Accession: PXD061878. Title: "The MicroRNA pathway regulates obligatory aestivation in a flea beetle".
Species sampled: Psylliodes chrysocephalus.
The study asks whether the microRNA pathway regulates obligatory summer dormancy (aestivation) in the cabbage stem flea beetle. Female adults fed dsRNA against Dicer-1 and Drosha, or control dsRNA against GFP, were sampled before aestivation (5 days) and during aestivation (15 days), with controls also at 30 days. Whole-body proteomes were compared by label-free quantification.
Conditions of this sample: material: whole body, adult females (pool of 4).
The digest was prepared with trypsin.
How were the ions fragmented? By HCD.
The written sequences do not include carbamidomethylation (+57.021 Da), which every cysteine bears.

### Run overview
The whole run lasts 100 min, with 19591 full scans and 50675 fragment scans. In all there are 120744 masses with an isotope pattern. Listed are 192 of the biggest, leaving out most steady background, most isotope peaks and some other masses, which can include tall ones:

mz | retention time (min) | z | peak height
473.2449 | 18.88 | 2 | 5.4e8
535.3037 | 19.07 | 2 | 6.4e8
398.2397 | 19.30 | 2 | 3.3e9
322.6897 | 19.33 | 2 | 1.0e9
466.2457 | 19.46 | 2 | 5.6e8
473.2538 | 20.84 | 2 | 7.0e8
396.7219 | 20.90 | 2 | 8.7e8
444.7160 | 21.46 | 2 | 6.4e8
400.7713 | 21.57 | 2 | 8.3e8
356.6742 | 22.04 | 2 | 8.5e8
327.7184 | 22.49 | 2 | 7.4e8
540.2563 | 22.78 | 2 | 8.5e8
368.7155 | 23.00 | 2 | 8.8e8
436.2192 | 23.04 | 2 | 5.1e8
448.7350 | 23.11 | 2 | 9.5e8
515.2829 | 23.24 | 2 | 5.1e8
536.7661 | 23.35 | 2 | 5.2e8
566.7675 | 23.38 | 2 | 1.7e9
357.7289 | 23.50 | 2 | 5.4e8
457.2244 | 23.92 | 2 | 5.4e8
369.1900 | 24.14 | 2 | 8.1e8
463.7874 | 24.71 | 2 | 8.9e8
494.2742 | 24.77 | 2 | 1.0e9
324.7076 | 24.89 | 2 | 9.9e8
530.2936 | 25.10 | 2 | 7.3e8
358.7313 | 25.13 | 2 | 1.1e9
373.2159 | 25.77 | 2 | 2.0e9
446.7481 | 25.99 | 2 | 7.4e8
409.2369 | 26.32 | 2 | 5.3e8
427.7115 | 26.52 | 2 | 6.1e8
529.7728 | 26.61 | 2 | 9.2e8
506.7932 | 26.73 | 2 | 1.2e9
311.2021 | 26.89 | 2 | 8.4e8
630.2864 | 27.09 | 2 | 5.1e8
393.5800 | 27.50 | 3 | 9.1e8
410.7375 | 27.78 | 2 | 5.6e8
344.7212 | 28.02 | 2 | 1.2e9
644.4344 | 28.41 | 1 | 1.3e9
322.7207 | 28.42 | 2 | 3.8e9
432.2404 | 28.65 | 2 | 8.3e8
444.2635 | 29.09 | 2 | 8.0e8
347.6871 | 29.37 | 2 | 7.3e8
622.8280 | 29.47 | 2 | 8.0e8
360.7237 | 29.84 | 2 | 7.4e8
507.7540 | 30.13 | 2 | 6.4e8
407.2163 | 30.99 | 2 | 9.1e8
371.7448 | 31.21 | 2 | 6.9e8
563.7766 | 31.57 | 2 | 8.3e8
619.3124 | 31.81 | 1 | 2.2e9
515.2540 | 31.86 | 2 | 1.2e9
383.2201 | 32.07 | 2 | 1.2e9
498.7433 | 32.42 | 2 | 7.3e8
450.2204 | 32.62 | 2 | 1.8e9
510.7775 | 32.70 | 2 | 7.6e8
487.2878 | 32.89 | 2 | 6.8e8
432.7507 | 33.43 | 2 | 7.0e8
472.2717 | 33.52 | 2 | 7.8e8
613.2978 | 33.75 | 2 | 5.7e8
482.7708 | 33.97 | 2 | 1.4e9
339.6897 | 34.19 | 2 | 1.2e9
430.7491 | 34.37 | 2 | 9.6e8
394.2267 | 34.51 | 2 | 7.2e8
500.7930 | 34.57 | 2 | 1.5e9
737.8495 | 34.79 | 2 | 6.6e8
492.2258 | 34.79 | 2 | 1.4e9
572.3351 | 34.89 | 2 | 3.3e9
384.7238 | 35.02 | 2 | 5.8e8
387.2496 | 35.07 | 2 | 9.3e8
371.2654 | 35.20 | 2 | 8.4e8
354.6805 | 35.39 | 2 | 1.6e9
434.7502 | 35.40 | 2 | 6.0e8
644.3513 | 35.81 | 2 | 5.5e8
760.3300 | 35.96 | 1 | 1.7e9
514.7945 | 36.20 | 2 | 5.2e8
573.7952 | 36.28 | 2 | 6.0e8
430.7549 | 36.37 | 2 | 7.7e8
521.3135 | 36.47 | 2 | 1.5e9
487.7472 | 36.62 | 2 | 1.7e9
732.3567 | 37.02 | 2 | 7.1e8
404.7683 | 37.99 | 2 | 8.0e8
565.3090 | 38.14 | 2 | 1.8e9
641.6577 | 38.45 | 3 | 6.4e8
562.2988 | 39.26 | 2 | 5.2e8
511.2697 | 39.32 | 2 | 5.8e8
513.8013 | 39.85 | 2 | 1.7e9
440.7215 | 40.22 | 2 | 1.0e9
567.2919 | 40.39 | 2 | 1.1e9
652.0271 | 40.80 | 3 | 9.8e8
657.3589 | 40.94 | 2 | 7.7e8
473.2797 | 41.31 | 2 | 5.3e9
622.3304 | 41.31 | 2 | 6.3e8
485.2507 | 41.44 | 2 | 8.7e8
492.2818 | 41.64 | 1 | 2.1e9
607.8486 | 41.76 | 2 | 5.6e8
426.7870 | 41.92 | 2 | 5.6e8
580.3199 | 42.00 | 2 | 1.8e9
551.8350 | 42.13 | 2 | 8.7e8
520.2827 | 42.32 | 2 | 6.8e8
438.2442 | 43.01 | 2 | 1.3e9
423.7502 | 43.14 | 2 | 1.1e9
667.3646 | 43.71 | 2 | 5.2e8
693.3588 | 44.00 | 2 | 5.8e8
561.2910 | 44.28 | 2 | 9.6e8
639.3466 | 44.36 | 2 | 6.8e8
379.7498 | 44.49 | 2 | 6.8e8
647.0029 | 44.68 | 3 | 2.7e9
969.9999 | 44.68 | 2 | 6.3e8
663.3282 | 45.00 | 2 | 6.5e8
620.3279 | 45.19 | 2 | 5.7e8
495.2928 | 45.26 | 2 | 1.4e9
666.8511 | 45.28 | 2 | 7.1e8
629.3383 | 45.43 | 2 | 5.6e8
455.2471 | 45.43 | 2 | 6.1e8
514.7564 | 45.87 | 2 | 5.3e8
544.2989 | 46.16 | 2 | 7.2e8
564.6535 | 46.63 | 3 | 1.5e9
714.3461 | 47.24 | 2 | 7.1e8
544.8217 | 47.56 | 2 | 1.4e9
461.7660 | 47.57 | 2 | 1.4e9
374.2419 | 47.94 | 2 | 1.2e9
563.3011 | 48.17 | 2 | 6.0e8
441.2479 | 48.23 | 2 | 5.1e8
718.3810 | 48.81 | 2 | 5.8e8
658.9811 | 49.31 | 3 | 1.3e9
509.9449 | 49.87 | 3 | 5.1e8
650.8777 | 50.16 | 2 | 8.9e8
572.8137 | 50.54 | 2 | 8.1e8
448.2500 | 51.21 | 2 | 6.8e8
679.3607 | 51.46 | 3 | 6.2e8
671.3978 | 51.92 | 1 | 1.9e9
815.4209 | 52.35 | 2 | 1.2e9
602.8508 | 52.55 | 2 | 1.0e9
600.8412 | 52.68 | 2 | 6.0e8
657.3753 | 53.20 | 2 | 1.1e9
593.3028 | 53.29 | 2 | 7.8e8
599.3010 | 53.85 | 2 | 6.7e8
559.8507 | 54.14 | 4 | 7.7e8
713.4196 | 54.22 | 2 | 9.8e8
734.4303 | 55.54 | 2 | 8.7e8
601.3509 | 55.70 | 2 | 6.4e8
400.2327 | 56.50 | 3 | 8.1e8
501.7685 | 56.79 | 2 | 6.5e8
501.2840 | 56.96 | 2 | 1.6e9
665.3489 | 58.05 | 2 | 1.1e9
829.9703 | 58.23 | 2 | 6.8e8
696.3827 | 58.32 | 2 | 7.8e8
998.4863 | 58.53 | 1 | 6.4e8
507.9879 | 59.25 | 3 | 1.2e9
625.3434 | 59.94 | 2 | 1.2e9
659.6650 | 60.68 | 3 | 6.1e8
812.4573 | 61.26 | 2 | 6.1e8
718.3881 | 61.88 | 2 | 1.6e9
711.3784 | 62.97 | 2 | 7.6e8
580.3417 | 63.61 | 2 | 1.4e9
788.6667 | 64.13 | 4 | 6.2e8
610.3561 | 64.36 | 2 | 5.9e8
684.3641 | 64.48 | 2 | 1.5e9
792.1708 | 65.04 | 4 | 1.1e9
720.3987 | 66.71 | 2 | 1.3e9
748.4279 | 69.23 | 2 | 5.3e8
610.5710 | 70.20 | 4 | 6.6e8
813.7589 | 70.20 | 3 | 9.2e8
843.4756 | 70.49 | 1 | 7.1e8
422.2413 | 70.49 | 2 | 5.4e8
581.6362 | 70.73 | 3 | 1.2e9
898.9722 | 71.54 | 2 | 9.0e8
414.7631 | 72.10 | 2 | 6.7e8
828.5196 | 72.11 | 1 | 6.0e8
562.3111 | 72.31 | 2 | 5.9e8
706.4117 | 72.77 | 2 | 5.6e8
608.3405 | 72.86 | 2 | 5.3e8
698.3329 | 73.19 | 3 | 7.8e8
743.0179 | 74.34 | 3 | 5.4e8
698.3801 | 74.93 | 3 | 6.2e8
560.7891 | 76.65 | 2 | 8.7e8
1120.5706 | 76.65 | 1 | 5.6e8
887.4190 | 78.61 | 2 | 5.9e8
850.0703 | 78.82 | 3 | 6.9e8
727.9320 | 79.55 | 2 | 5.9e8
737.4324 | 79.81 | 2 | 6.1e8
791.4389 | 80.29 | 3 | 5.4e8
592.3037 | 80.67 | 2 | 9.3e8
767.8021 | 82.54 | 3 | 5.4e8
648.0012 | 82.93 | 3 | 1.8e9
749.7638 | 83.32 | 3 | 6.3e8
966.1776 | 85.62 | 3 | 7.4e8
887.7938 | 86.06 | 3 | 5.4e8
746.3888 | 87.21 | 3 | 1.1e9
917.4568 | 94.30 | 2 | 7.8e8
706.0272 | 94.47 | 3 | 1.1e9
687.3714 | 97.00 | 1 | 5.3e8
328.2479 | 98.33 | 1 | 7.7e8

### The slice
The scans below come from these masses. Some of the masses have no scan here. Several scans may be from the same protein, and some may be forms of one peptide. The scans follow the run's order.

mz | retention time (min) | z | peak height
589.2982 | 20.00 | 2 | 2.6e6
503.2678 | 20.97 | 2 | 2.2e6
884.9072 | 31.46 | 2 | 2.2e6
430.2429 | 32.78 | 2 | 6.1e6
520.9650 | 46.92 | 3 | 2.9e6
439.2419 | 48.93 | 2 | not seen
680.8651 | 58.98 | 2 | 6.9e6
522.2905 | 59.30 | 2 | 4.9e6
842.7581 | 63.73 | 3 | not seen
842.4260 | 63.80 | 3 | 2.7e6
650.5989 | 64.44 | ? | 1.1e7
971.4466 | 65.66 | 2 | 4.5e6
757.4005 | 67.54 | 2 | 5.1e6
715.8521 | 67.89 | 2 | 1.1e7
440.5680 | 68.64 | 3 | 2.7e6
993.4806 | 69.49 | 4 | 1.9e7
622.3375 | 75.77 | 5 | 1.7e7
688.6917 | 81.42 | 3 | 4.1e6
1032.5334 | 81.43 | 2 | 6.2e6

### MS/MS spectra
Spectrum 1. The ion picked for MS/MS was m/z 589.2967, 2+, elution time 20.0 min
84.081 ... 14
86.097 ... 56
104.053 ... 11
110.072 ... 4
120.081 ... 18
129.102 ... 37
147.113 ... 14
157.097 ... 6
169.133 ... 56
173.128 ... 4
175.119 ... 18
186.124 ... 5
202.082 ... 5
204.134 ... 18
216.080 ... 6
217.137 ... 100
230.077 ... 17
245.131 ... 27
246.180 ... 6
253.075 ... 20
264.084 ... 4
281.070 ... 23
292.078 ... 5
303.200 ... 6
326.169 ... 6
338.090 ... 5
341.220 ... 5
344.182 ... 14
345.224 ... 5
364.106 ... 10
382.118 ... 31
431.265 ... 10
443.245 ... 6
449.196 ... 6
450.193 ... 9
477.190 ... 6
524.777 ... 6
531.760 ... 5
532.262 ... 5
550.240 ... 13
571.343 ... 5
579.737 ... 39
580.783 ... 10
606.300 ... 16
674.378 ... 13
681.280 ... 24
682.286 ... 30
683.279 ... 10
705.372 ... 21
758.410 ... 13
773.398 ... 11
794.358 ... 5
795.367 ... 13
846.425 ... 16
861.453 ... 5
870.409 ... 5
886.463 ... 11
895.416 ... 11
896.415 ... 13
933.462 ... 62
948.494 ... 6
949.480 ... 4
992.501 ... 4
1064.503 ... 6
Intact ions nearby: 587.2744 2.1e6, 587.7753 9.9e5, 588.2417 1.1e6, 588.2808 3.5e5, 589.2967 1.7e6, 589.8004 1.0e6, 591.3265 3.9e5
Annotated peaks:
  217.137 a2
  933.462 y10
  86.097 immonium L/I
  129.102 y1-18
  245.131 b2
  204.134 y2
  846.425 y9
  84.081 immonium K-17
  147.113 y1
  674.378 y7
  104.053 immonium M
  580.783 prec-17^2
  431.265 y4
  1064.503 y11
  303.200 y3
  186.124 y2-18
First choice: IMSGDGSVQVGK - 0.99
From: Phospholipid scramblase (PSYICH_LOCUS4469, A0A9P0CQ43)
Looks chimeric with: NDSGVVTCVAR (2+), giving y1 175.119, b2 230.077, y3 345.224, y5 606.300, y6 705.372, y9 948.494

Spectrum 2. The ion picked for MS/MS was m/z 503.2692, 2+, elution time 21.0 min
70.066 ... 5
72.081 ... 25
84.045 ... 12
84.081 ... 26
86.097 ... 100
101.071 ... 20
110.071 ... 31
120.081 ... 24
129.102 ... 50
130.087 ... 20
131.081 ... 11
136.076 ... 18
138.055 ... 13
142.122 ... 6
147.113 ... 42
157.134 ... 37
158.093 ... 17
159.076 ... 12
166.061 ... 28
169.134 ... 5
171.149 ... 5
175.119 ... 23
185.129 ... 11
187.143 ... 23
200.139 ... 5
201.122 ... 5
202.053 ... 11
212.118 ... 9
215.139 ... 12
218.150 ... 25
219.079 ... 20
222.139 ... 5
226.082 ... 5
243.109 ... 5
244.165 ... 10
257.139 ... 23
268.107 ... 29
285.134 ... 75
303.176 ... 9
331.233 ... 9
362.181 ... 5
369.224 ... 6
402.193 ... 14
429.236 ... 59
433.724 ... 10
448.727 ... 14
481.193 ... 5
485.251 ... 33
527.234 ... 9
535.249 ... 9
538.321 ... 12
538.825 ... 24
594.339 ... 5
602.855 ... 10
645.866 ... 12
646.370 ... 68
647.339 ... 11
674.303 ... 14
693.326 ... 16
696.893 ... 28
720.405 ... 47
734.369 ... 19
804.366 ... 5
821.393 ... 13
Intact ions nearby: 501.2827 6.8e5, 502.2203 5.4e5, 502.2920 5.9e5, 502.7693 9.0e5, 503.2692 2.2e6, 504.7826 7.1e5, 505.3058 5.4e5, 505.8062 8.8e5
Annotated peaks:
  86.097 immonium L/I
  285.134 b2
  429.236 y9^2
  129.102 y1-18
  720.405 y8
  147.113 y1
  110.071 immonium H
  84.081 immonium K-17
  218.150 y2
  120.081 immonium F
  257.139 a2
  130.087 y1-17
  674.303 b7
  527.234 b6
  331.233 y3
  200.139 y2-18
  201.122 y2-17
  243.109 int GGGA
First choice: FHGGGAFLAK as its M+1 isotope - 0.99
From: Uncharacterized protein (PSYICH_LOCUS8632, A0A9P0D1G1)

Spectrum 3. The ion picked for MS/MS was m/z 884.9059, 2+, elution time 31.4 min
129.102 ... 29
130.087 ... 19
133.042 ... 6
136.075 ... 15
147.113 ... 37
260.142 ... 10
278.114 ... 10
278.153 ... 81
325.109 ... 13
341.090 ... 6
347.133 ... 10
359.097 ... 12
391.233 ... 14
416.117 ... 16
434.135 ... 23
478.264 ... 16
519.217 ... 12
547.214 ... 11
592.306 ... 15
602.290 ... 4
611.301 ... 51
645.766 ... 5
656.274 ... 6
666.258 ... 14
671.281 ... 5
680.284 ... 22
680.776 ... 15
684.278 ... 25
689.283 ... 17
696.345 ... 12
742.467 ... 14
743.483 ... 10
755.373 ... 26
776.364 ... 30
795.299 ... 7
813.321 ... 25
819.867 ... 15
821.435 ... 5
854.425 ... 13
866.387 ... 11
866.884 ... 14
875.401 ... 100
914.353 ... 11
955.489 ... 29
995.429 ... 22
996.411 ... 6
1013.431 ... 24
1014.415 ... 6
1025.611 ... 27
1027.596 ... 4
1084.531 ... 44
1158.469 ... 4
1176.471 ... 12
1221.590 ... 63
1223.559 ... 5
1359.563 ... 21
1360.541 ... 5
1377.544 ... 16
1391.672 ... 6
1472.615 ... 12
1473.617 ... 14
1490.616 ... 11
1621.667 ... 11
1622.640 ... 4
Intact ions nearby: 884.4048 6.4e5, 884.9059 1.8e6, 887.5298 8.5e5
Annotated peaks: none made
First choice: none found

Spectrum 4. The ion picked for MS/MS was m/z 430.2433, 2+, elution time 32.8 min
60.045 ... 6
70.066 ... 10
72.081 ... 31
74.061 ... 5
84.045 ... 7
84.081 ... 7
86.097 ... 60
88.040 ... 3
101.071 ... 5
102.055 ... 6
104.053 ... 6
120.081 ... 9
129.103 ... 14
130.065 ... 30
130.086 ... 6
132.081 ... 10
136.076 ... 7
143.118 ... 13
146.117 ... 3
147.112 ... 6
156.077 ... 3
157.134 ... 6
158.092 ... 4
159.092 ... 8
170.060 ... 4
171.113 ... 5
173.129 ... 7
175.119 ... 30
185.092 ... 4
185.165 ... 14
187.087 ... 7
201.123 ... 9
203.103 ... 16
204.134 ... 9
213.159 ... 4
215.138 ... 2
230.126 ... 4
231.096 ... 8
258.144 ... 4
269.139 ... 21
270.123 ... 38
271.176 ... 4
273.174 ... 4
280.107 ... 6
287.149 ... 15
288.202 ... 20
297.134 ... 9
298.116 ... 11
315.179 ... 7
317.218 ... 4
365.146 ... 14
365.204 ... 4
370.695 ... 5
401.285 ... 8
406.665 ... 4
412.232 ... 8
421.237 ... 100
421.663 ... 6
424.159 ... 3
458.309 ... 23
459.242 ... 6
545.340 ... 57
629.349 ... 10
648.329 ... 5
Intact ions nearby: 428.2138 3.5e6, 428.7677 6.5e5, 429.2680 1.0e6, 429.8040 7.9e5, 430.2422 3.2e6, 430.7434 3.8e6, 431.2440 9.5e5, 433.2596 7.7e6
Annotated peaks:
  421.237 prec-18^2
  86.097 immonium L/I
  545.340 y5
  175.119 y1
  458.309 y4
  288.202 y2
  287.149 a2
  143.118 int GL-28
  298.116 b2-17
  297.134 b2-18
  159.092 immonium W
  401.285 y3
  84.045 immonium Q-17
  60.045 immonium S
  171.113 int GL
  101.071 a1
  273.174 y5^2
  258.144 int SGL
  271.176 y2-17
  158.092 y1-17
First choice: QWSGLLR - 0.99
From: Phospholipid scramblase (PSYICH_LOCUS4469, A0A9P0CQ43)

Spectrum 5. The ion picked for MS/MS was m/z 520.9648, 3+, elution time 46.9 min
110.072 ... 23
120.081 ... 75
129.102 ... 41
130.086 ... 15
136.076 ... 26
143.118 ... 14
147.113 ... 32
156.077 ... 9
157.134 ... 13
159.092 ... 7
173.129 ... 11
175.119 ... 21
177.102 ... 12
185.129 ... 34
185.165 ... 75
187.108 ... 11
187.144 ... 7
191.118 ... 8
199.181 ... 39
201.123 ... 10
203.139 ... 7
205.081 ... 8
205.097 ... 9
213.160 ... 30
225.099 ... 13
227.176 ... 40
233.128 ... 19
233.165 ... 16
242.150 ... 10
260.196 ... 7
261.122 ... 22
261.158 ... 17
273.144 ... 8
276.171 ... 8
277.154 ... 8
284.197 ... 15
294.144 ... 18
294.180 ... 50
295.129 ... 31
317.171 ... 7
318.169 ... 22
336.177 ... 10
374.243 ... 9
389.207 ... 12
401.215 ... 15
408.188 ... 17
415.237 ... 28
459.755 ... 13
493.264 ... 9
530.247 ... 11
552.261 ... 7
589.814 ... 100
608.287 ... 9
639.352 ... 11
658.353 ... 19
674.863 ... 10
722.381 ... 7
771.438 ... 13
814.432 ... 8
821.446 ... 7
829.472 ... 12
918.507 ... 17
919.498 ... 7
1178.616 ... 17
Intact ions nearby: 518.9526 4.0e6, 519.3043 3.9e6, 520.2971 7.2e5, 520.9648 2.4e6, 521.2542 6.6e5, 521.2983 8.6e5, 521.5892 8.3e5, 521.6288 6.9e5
Annotated peaks:
  589.814 y9^2
  120.081 immonium F
  185.165 a2
  213.160 b2
  136.076 immonium Y
  175.119 y1
  658.353 y5
  918.507 y7
  1178.616 y9
  401.215 y3
  284.197 b3
  771.438 y6
  459.755 y7^2
  639.352 y10^2
  674.863 y11^2
First choice: VLAVPYFIKEPER - 0.99
From: Neuroglian (PSYICH_LOCUS4251, A0A9P0G7T6)

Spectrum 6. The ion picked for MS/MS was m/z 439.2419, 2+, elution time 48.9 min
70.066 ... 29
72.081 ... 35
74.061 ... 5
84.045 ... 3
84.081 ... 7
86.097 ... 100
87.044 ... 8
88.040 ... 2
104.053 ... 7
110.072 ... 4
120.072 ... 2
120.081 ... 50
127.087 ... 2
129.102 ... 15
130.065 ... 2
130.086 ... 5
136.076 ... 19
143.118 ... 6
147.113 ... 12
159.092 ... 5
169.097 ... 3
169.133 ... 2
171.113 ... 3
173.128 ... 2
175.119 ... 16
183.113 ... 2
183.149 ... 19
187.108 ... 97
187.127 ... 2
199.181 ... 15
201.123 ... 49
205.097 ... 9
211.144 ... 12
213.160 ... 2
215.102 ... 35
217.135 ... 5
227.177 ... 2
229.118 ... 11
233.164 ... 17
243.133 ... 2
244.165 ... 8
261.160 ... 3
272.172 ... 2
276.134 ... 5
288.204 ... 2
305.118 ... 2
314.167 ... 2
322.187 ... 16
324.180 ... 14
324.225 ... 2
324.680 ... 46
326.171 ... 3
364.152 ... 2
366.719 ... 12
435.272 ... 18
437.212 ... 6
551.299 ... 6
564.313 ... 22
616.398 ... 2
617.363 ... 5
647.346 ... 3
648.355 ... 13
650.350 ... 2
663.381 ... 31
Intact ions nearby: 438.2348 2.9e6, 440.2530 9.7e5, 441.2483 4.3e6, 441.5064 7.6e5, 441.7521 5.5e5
Annotated peaks:
  86.097 immonium L/I
  187.108 a2
  120.081 immonium F
  201.123 int VE-28
  215.102 b2
  72.081 immonium V
  663.381 y5
  564.313 y4
  435.272 y3
  233.164 int FL-28
  175.119 y1
  229.118 int VE
  261.160 int FL
  84.045 immonium E-18
  288.204 y2
  314.167 b3
  88.040 a1
First choice: DVVEFLR - 0.95
From: AAA+ ATPase domain-containing protein (PSYICH_LOCUS14117, A0A9P0DCW7)

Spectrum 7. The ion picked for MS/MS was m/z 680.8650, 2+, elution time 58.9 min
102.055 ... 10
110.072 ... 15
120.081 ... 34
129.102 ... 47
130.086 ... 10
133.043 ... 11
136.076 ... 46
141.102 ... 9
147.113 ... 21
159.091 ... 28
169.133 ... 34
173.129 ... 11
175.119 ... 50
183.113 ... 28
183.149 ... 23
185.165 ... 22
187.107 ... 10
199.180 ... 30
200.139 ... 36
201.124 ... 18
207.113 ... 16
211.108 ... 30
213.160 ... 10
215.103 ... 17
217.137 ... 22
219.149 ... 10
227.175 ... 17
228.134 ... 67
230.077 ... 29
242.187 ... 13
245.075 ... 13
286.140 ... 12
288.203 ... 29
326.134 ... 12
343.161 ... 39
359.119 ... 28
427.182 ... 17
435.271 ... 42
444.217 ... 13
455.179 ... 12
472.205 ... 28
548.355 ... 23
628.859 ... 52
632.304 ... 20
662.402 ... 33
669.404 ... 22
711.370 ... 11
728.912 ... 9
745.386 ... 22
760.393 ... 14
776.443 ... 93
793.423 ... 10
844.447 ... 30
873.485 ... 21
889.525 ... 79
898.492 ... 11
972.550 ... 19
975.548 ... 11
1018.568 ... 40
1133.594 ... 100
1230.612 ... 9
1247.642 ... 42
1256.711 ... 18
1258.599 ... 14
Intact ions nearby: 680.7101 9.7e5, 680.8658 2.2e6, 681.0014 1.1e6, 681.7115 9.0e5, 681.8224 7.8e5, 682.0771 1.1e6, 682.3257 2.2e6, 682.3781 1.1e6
Annotated peaks:
  1133.594 y9
  776.443 y6
  889.525 y7
  228.134 b2
  175.119 y1
  1247.642 y10
  435.271 y3
  1018.568 y8
  343.161 b3
  200.139 a2
  120.081 immonium F
  662.402 y5
  211.108 b2-17
  288.203 y2
  230.077 int ND
  472.205 b4
  359.119 int NDE
  548.355 y4
  245.075 int DE
  455.179 b4-17
  326.134 b3-17
  102.055 immonium E
  1230.612 y10-17
First choice: INDELNNLFLR - 0.99
From: TOM1-like protein 2 (PSYICH_LOCUS3238, A0A9P0CEP8)

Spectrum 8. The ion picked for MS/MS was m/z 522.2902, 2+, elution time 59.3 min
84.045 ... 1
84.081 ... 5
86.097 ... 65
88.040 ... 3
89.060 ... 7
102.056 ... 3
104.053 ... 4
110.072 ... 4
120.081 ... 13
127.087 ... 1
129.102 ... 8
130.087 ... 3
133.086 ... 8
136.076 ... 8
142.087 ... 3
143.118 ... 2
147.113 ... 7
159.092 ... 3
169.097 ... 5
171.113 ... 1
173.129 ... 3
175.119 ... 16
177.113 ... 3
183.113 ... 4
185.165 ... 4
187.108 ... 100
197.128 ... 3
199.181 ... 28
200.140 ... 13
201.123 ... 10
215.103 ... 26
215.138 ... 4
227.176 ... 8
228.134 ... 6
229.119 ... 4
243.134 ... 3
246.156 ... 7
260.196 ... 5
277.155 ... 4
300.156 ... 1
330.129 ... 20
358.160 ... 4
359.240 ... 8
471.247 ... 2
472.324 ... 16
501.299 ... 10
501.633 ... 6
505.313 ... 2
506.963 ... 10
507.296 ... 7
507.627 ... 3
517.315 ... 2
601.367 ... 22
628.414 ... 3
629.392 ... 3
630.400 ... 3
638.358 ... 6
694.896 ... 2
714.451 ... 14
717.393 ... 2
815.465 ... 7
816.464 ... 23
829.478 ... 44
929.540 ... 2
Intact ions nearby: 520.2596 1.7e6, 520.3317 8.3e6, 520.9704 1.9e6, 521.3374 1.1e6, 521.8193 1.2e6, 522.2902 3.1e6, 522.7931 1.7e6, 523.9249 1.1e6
Annotated peaks:
  187.108 a2
  86.097 immonium L/I
  829.478 y7
  199.181 int LL-28
  215.103 b2
  601.367 y5
  330.129 b3
  472.324 y4
  175.119 y1
  714.451 y6
  201.123 int DL-28
  359.240 y3
  227.176 int LL
  246.156 y2
  215.138 int LE-28
  358.160 int DLE
  229.119 int DL
  243.134 int LE
  88.040 a1
  102.056 immonium E
  471.247 int DLEL
  84.045 immonium E-18
First choice: DVDLELLAR - 0.99
From: AAA+ ATPase domain-containing protein (PSYICH_LOCUS14117, A0A9P0DCW7)

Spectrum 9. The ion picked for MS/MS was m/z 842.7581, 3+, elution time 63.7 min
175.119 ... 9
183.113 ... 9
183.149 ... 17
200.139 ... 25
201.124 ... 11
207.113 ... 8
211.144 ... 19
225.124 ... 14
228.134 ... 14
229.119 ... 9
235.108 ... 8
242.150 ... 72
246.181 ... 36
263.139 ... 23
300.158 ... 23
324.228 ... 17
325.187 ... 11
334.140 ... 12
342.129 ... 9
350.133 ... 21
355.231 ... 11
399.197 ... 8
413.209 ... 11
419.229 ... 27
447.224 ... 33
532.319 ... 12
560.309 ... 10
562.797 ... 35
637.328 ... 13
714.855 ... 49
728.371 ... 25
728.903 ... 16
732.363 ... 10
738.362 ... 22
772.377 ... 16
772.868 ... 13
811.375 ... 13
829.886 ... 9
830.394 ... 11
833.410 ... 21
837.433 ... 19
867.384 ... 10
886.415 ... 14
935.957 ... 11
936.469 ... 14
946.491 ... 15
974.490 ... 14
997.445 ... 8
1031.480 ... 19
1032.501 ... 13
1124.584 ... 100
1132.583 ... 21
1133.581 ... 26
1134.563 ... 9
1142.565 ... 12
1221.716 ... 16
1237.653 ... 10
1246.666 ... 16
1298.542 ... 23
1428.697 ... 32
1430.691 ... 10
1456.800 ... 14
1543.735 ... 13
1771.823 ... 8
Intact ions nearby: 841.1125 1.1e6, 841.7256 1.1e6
Annotated peaks:
  242.150 b2
  714.855 y12^2
  246.181 y2
  1428.697 y12
  419.229 y7^2
  738.362 y6
  837.433 y7
  772.377 y13^2
  225.124 b2-17
  886.415 y15^2
  974.490 y8
  1543.735 y13
  637.328 y5
  355.231 b3
  935.957 y16^2
  342.129 int DPE
  1771.823 y15
  399.197 int GNQV
First choice: IQLGNQVEVDPEDIHVTFEDVK as its M+2 isotope - 0.90 / IQLGN[+0.9840]QVEVDPEDIHVTFEDVK as its M+1 isotope - 0.10
Deamidation and a 13C precursor both add about 1 Da.
From: AAA+ ATPase domain-containing protein (PSYICH_LOCUS14117, A0A9P0DCW7)

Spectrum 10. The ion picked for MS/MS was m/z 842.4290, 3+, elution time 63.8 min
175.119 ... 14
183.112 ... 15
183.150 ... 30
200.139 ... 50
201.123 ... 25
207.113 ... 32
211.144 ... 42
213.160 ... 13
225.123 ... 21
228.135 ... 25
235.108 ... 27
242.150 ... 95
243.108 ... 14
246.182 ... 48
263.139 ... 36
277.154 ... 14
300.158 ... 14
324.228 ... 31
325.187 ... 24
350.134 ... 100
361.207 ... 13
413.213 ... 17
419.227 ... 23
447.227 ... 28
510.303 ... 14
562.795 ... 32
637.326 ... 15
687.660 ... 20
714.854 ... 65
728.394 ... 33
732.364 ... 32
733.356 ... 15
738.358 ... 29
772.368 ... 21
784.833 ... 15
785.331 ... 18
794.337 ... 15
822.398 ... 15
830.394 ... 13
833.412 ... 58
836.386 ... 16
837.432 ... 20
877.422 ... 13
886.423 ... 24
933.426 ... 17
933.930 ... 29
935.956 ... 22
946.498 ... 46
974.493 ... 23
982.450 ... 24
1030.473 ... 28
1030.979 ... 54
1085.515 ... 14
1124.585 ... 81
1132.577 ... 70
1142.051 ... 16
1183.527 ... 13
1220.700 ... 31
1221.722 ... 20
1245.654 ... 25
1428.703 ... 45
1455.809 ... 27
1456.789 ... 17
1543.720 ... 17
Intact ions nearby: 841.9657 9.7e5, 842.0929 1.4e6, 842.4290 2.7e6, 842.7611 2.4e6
Annotated peaks:
  242.150 b2
  714.854 y12^2
  246.182 y2
  1428.703 y12
  738.358 y6
  886.423 y15^2
  974.493 y8
  419.227 y7^2
  935.956 y16^2
  225.123 b2-17
  772.368 y13^2
  837.432 y7
  1543.720 y13
  413.213 int QLGN
  1142.051 y20^2
  637.326 y5
  1085.515 y19^2
  361.207 y3
  877.422 y15-18^2
First choice: IQLGNQVEVDPEDIHVTFEDVK as its M+1 isotope - 0.99
From: AAA+ ATPase domain-containing protein (PSYICH_LOCUS14117, A0A9P0DCW7)

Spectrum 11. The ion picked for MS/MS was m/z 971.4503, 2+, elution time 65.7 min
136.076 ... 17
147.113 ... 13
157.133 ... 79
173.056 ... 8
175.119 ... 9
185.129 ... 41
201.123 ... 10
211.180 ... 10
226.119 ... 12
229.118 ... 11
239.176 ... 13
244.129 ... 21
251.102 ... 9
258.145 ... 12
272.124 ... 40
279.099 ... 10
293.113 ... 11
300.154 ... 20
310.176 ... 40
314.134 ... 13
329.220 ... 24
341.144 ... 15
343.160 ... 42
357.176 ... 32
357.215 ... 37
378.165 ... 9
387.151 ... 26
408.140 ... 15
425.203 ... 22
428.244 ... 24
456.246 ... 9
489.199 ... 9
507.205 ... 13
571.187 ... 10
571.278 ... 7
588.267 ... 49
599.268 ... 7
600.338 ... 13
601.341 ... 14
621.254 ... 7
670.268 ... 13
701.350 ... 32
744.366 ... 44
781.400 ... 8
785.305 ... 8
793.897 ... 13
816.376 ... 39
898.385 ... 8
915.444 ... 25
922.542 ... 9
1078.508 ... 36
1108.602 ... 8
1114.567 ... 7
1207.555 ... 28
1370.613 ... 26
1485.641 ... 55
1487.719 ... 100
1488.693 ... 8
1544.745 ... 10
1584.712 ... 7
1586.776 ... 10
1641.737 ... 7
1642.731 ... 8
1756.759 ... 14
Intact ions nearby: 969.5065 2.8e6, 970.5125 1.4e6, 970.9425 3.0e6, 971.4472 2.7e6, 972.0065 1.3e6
Annotated peaks:
  157.133 a2
  1485.641 y11
  588.267 y4
  185.129 b2
  310.176 y2
  272.124 int DGV
  816.376 y6
  1078.508 y8
  357.176 b4
  701.350 y5
  1207.555 y9
  387.151 int DGVD
  1370.613 y10
  915.444 y7
  425.203 y3
  300.154 b3
  136.076 immonium Y
  408.140 int DYE
  1756.759 y14
  147.113 y1
  507.205 int VDYE
  229.118 int ID
  293.113 int YE
  279.099 int DY
  201.123 int ID-28
  456.246 b5
  378.165 int VDY
  251.102 int DY-28
  1642.731 y13 iso1
  173.056 int DG
  571.278 b6
  1584.712 y12
  1641.737 y13
First choice: AIDGVDYEYVDIYDYK as its M+1 isotope - 0.99
From: Neuroglian (PSYICH_LOCUS4251, A0A9P0G7T6)

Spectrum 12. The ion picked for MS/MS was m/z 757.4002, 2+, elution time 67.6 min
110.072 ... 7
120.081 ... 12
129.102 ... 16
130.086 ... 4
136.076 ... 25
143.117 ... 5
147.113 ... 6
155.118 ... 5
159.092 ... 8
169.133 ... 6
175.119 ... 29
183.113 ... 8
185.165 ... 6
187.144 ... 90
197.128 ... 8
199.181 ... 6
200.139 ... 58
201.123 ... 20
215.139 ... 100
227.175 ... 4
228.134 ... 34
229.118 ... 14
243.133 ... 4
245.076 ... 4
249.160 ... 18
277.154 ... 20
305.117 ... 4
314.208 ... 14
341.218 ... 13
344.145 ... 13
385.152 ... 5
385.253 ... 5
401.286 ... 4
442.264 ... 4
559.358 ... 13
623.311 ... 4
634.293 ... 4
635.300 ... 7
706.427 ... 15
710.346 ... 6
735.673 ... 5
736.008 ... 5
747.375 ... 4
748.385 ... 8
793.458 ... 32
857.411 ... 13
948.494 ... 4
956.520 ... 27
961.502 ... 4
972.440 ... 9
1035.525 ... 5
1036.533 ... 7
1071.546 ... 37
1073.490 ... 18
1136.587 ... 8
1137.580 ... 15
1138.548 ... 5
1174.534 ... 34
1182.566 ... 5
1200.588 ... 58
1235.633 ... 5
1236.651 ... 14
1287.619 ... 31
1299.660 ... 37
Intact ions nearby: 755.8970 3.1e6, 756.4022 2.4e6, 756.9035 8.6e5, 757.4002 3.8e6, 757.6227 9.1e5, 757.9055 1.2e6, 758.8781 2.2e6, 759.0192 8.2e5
Annotated peaks:
  215.139 b2
  187.144 a2
  1200.588 y10
  1299.660 y11
  1071.546 y9
  793.458 y7
  175.119 y1
  956.520 y8
  136.076 immonium Y
  201.123 int VE-28
  706.427 y6
  229.118 int VE
  314.208 b3
  559.358 y5
  344.145 int VED
  120.081 immonium F
  197.128 b2-18
  199.181 int LL-28
  245.076 int ED
  401.286 y3
  227.175 int LL
First choice: TLVEDYSFGTLLR - 0.99
From: Polysaccharide biosynthesis domain-containing protein (PSYICH_LOCUS10423, A0A9P0GGT4)
Looks chimeric with: NILTTDFSSFVDR (2+), giving b2 228.134, b3 341.218, b4 442.264, y5 623.311, y6 710.346, y7 857.411, y8 972.440, y9 1073.490, y10 1174.534, y11 1287.619

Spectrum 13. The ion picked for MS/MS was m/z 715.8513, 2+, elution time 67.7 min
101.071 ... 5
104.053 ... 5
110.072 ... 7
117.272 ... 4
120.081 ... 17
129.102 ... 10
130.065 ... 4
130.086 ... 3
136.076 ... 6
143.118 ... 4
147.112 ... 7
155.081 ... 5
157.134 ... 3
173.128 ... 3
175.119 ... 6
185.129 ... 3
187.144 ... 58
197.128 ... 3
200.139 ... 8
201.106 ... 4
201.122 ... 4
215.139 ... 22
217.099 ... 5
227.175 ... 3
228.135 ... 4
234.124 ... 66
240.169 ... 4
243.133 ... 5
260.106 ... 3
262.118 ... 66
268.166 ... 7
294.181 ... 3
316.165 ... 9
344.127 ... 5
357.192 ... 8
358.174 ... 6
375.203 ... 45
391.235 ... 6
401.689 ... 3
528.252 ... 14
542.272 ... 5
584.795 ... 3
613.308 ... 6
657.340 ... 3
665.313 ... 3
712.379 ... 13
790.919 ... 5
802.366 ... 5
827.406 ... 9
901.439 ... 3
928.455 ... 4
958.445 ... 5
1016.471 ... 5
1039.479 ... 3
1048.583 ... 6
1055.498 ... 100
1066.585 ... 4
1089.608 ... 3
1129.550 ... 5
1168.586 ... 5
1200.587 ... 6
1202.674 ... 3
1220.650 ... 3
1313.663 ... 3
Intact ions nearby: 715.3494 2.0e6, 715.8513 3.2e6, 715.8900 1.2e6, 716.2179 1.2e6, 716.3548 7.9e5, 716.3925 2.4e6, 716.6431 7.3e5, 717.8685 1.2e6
Annotated peaks:
  1055.498 y9
  234.124 a2
  262.118 b2
  375.203 b3
  120.081 immonium F
  528.252 y9^2
  712.379 y6
  827.406 y7
  357.192 b3-18
  613.308 y5
  175.119 y1
  358.174 b3-17
  136.076 immonium Y
  958.445 y8
  344.127 int PMD
  1168.586 y10
  104.053 immonium M
  542.272 y4
  228.135 int VAG
  584.795 y10^2
First choice: NFIPMDVAGFYR as its M+1 isotope - 0.90

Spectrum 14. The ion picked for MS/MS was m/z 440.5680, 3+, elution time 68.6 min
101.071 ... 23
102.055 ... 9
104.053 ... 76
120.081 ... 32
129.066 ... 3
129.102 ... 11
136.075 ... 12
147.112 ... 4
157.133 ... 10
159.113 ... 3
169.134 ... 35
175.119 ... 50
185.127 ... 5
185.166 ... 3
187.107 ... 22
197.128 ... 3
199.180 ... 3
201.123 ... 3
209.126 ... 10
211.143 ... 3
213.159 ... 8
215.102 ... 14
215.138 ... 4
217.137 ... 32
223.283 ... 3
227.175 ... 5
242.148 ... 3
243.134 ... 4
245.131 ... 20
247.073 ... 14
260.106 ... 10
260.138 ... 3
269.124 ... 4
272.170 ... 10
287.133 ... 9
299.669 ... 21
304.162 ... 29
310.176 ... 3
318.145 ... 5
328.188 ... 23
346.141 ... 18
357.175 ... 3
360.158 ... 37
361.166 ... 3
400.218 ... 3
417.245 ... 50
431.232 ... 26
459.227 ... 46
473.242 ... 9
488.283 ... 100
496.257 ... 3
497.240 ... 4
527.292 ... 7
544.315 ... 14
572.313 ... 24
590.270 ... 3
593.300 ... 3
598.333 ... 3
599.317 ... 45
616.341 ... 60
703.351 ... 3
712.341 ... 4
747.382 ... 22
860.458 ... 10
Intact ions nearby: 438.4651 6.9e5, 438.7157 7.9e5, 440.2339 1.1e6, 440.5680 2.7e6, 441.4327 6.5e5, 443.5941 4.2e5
Annotated peaks: none made
First choice: unidentified

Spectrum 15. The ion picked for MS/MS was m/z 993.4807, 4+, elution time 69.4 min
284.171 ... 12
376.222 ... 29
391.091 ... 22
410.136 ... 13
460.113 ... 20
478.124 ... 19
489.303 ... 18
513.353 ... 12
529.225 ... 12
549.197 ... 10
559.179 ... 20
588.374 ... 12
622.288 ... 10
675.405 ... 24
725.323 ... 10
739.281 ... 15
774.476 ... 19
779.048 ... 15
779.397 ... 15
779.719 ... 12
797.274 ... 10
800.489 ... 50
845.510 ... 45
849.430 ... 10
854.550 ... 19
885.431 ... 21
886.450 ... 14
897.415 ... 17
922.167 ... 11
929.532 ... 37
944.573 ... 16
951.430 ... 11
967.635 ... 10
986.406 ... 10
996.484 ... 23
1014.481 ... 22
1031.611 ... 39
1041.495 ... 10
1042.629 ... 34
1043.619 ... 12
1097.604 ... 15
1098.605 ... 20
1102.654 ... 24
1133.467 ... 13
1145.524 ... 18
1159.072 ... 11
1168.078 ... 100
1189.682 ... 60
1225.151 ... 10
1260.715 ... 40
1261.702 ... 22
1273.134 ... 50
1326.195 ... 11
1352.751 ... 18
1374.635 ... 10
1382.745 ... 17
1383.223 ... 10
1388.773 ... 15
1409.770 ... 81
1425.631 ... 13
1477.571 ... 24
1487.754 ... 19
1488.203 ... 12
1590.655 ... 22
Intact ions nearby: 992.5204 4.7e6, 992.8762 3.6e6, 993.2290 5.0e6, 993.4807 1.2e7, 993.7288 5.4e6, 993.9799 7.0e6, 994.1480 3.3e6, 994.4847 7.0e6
Annotated peaks:
  1168.078 y22^2
  1273.134 y24^2
  376.222 b3
  996.484 b8
  1014.481 y9
  1145.524 y10
  897.415 b7
  779.048 y22^3
  1425.631 b12
  410.136 int YMD
  284.171 y2
  1159.072 y22-18^2
  1041.495 y19^2
  622.288 b5
  1374.635 y12
First choice: LVYMDFQVGDEQPLPGVGEHATVLTQMESSAQDIHK as its M+1 isotope - 0.90
From: GOLD domain-containing protein (PSYICH_LOCUS14674, A0A9P0GML6)

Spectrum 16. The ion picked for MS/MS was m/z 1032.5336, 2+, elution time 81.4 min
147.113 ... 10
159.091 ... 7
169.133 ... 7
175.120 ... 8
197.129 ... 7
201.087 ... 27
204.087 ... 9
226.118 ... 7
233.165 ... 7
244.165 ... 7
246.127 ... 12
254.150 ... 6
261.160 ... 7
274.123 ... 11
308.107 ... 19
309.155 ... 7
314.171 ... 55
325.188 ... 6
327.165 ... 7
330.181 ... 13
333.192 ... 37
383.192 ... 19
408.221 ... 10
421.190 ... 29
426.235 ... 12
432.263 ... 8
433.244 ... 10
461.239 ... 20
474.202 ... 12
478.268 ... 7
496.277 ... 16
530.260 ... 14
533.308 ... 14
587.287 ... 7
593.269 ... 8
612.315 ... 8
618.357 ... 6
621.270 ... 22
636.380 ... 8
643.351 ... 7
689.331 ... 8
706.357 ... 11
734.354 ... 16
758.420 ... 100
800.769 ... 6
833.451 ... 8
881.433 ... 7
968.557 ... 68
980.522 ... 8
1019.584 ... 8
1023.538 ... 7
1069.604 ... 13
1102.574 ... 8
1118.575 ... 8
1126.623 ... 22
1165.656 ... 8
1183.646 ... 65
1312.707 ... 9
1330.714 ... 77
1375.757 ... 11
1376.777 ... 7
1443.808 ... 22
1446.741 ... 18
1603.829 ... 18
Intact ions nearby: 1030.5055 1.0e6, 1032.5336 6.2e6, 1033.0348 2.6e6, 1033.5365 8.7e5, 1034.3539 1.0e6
Annotated peaks:
  758.420 y6
  1330.714 y12
  968.557 y8
  1183.646 y11
  314.171 b3
  333.192 y2
  421.190 int LFC
  201.087 b2
  1126.623 y10
  1443.808 y13
  621.270 b5
  461.239 b4
  308.107 int FC
  1603.829 y14
  734.354 b6
  533.308 y4
  1069.604 y9
  426.235 int PQTV
  246.127 int CI-28
  274.123 int CI
  706.357 a6
  147.113 y1
  433.244 a4
  1312.707 y12-18
  612.315 int PQTVW
  432.263 y3
  327.165 int PQT
  1023.538 prec-18^2
  226.118 int PQ
  261.160 int LF
  233.165 int LF-28
  643.351 y5-18
  159.091 immonium W
  309.155 int PQT-18
First choice: AELFCIFGGTPLPQTVWK - 0.99
From: Neuroglian (PSYICH_LOCUS4251, A0A9P0G7T6)

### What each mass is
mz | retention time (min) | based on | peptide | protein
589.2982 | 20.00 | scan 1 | IMSGDGSVQVGK | Phospholipid scramblase (A0A9P0CQ43)
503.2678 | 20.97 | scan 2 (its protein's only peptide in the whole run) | FHGGGAFLAK as its M+1 isotope | Uncharacterized protein (A0A9P0D1G1) (rests on one peptide)
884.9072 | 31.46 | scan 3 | unassigned | -
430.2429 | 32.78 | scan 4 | QWSGLLR | Phospholipid scramblase (A0A9P0CQ43)
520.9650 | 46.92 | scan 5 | VLAVPYFIKEPER | Neuroglian (A0A9P0G7T6)
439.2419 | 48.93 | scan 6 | DVVEFLR | AAA+ ATPase domain-containing protein (A0A9P0DCW7)
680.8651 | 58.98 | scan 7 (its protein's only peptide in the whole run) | INDELNNLFLR | TOM1-like protein 2 (A0A9P0CEP8) (rests on one peptide)
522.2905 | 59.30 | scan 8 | DVDLELLAR | AAA+ ATPase domain-containing protein (A0A9P0DCW7)
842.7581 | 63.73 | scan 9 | IQLGNQVEVDPEDIHVTFEDVK as its M+2 isotope | AAA+ ATPase domain-containing protein (A0A9P0DCW7)
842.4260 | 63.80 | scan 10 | IQLGNQVEVDPEDIHVTFEDVK as its M+1 isotope | AAA+ ATPase domain-containing protein (A0A9P0DCW7)
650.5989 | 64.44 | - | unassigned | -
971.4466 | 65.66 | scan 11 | AIDGVDYEYVDIYDYK as its M+1 isotope | Neuroglian (A0A9P0G7T6)
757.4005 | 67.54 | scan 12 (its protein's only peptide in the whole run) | TLVEDYSFGTLLR | Polysaccharide biosynthesis domain-containing protein (A0A9P0GGT4) (rests on one peptide)
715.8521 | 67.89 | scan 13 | NFIPMDVAGFYR as its M+1 isotope | -
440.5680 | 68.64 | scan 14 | unassigned | -
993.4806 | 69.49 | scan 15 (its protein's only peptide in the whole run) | LVYMDFQVGDEQPLPGVGEHATVLTQMESSAQDIHK as its M+1 isotope | GOLD domain-containing protein (A0A9P0GML6) (rests on one peptide)
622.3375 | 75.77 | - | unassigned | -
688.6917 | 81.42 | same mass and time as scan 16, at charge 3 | AELFCIFGGTPLPQTVWK | Neuroglian (A0A9P0G7T6)
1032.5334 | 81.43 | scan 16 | AELFCIFGGTPLPQTVWK | Neuroglian (A0A9P0G7T6)

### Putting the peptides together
- Scans 1 and 4: 2 peptides of Phospholipid scramblase (PSYICH_LOCUS4469, A0A9P0CQ43). These scans cover residues 242-253 and 257-263 of its 312 residues.
- Scans 5, 11 and 16: 3 peptides of Neuroglian (PSYICH_LOCUS4251, A0A9P0G7T6). These scans cover residues 260-277, 331-343 and 751-766 of its 1248 residues.
- Scans 6, 8, 9 and 10: 3 peptides of AAA+ ATPase domain-containing protein (PSYICH_LOCUS14117, A0A9P0DCW7). These scans cover residues 259-280, 291-297 and 465-473 of its 718 residues.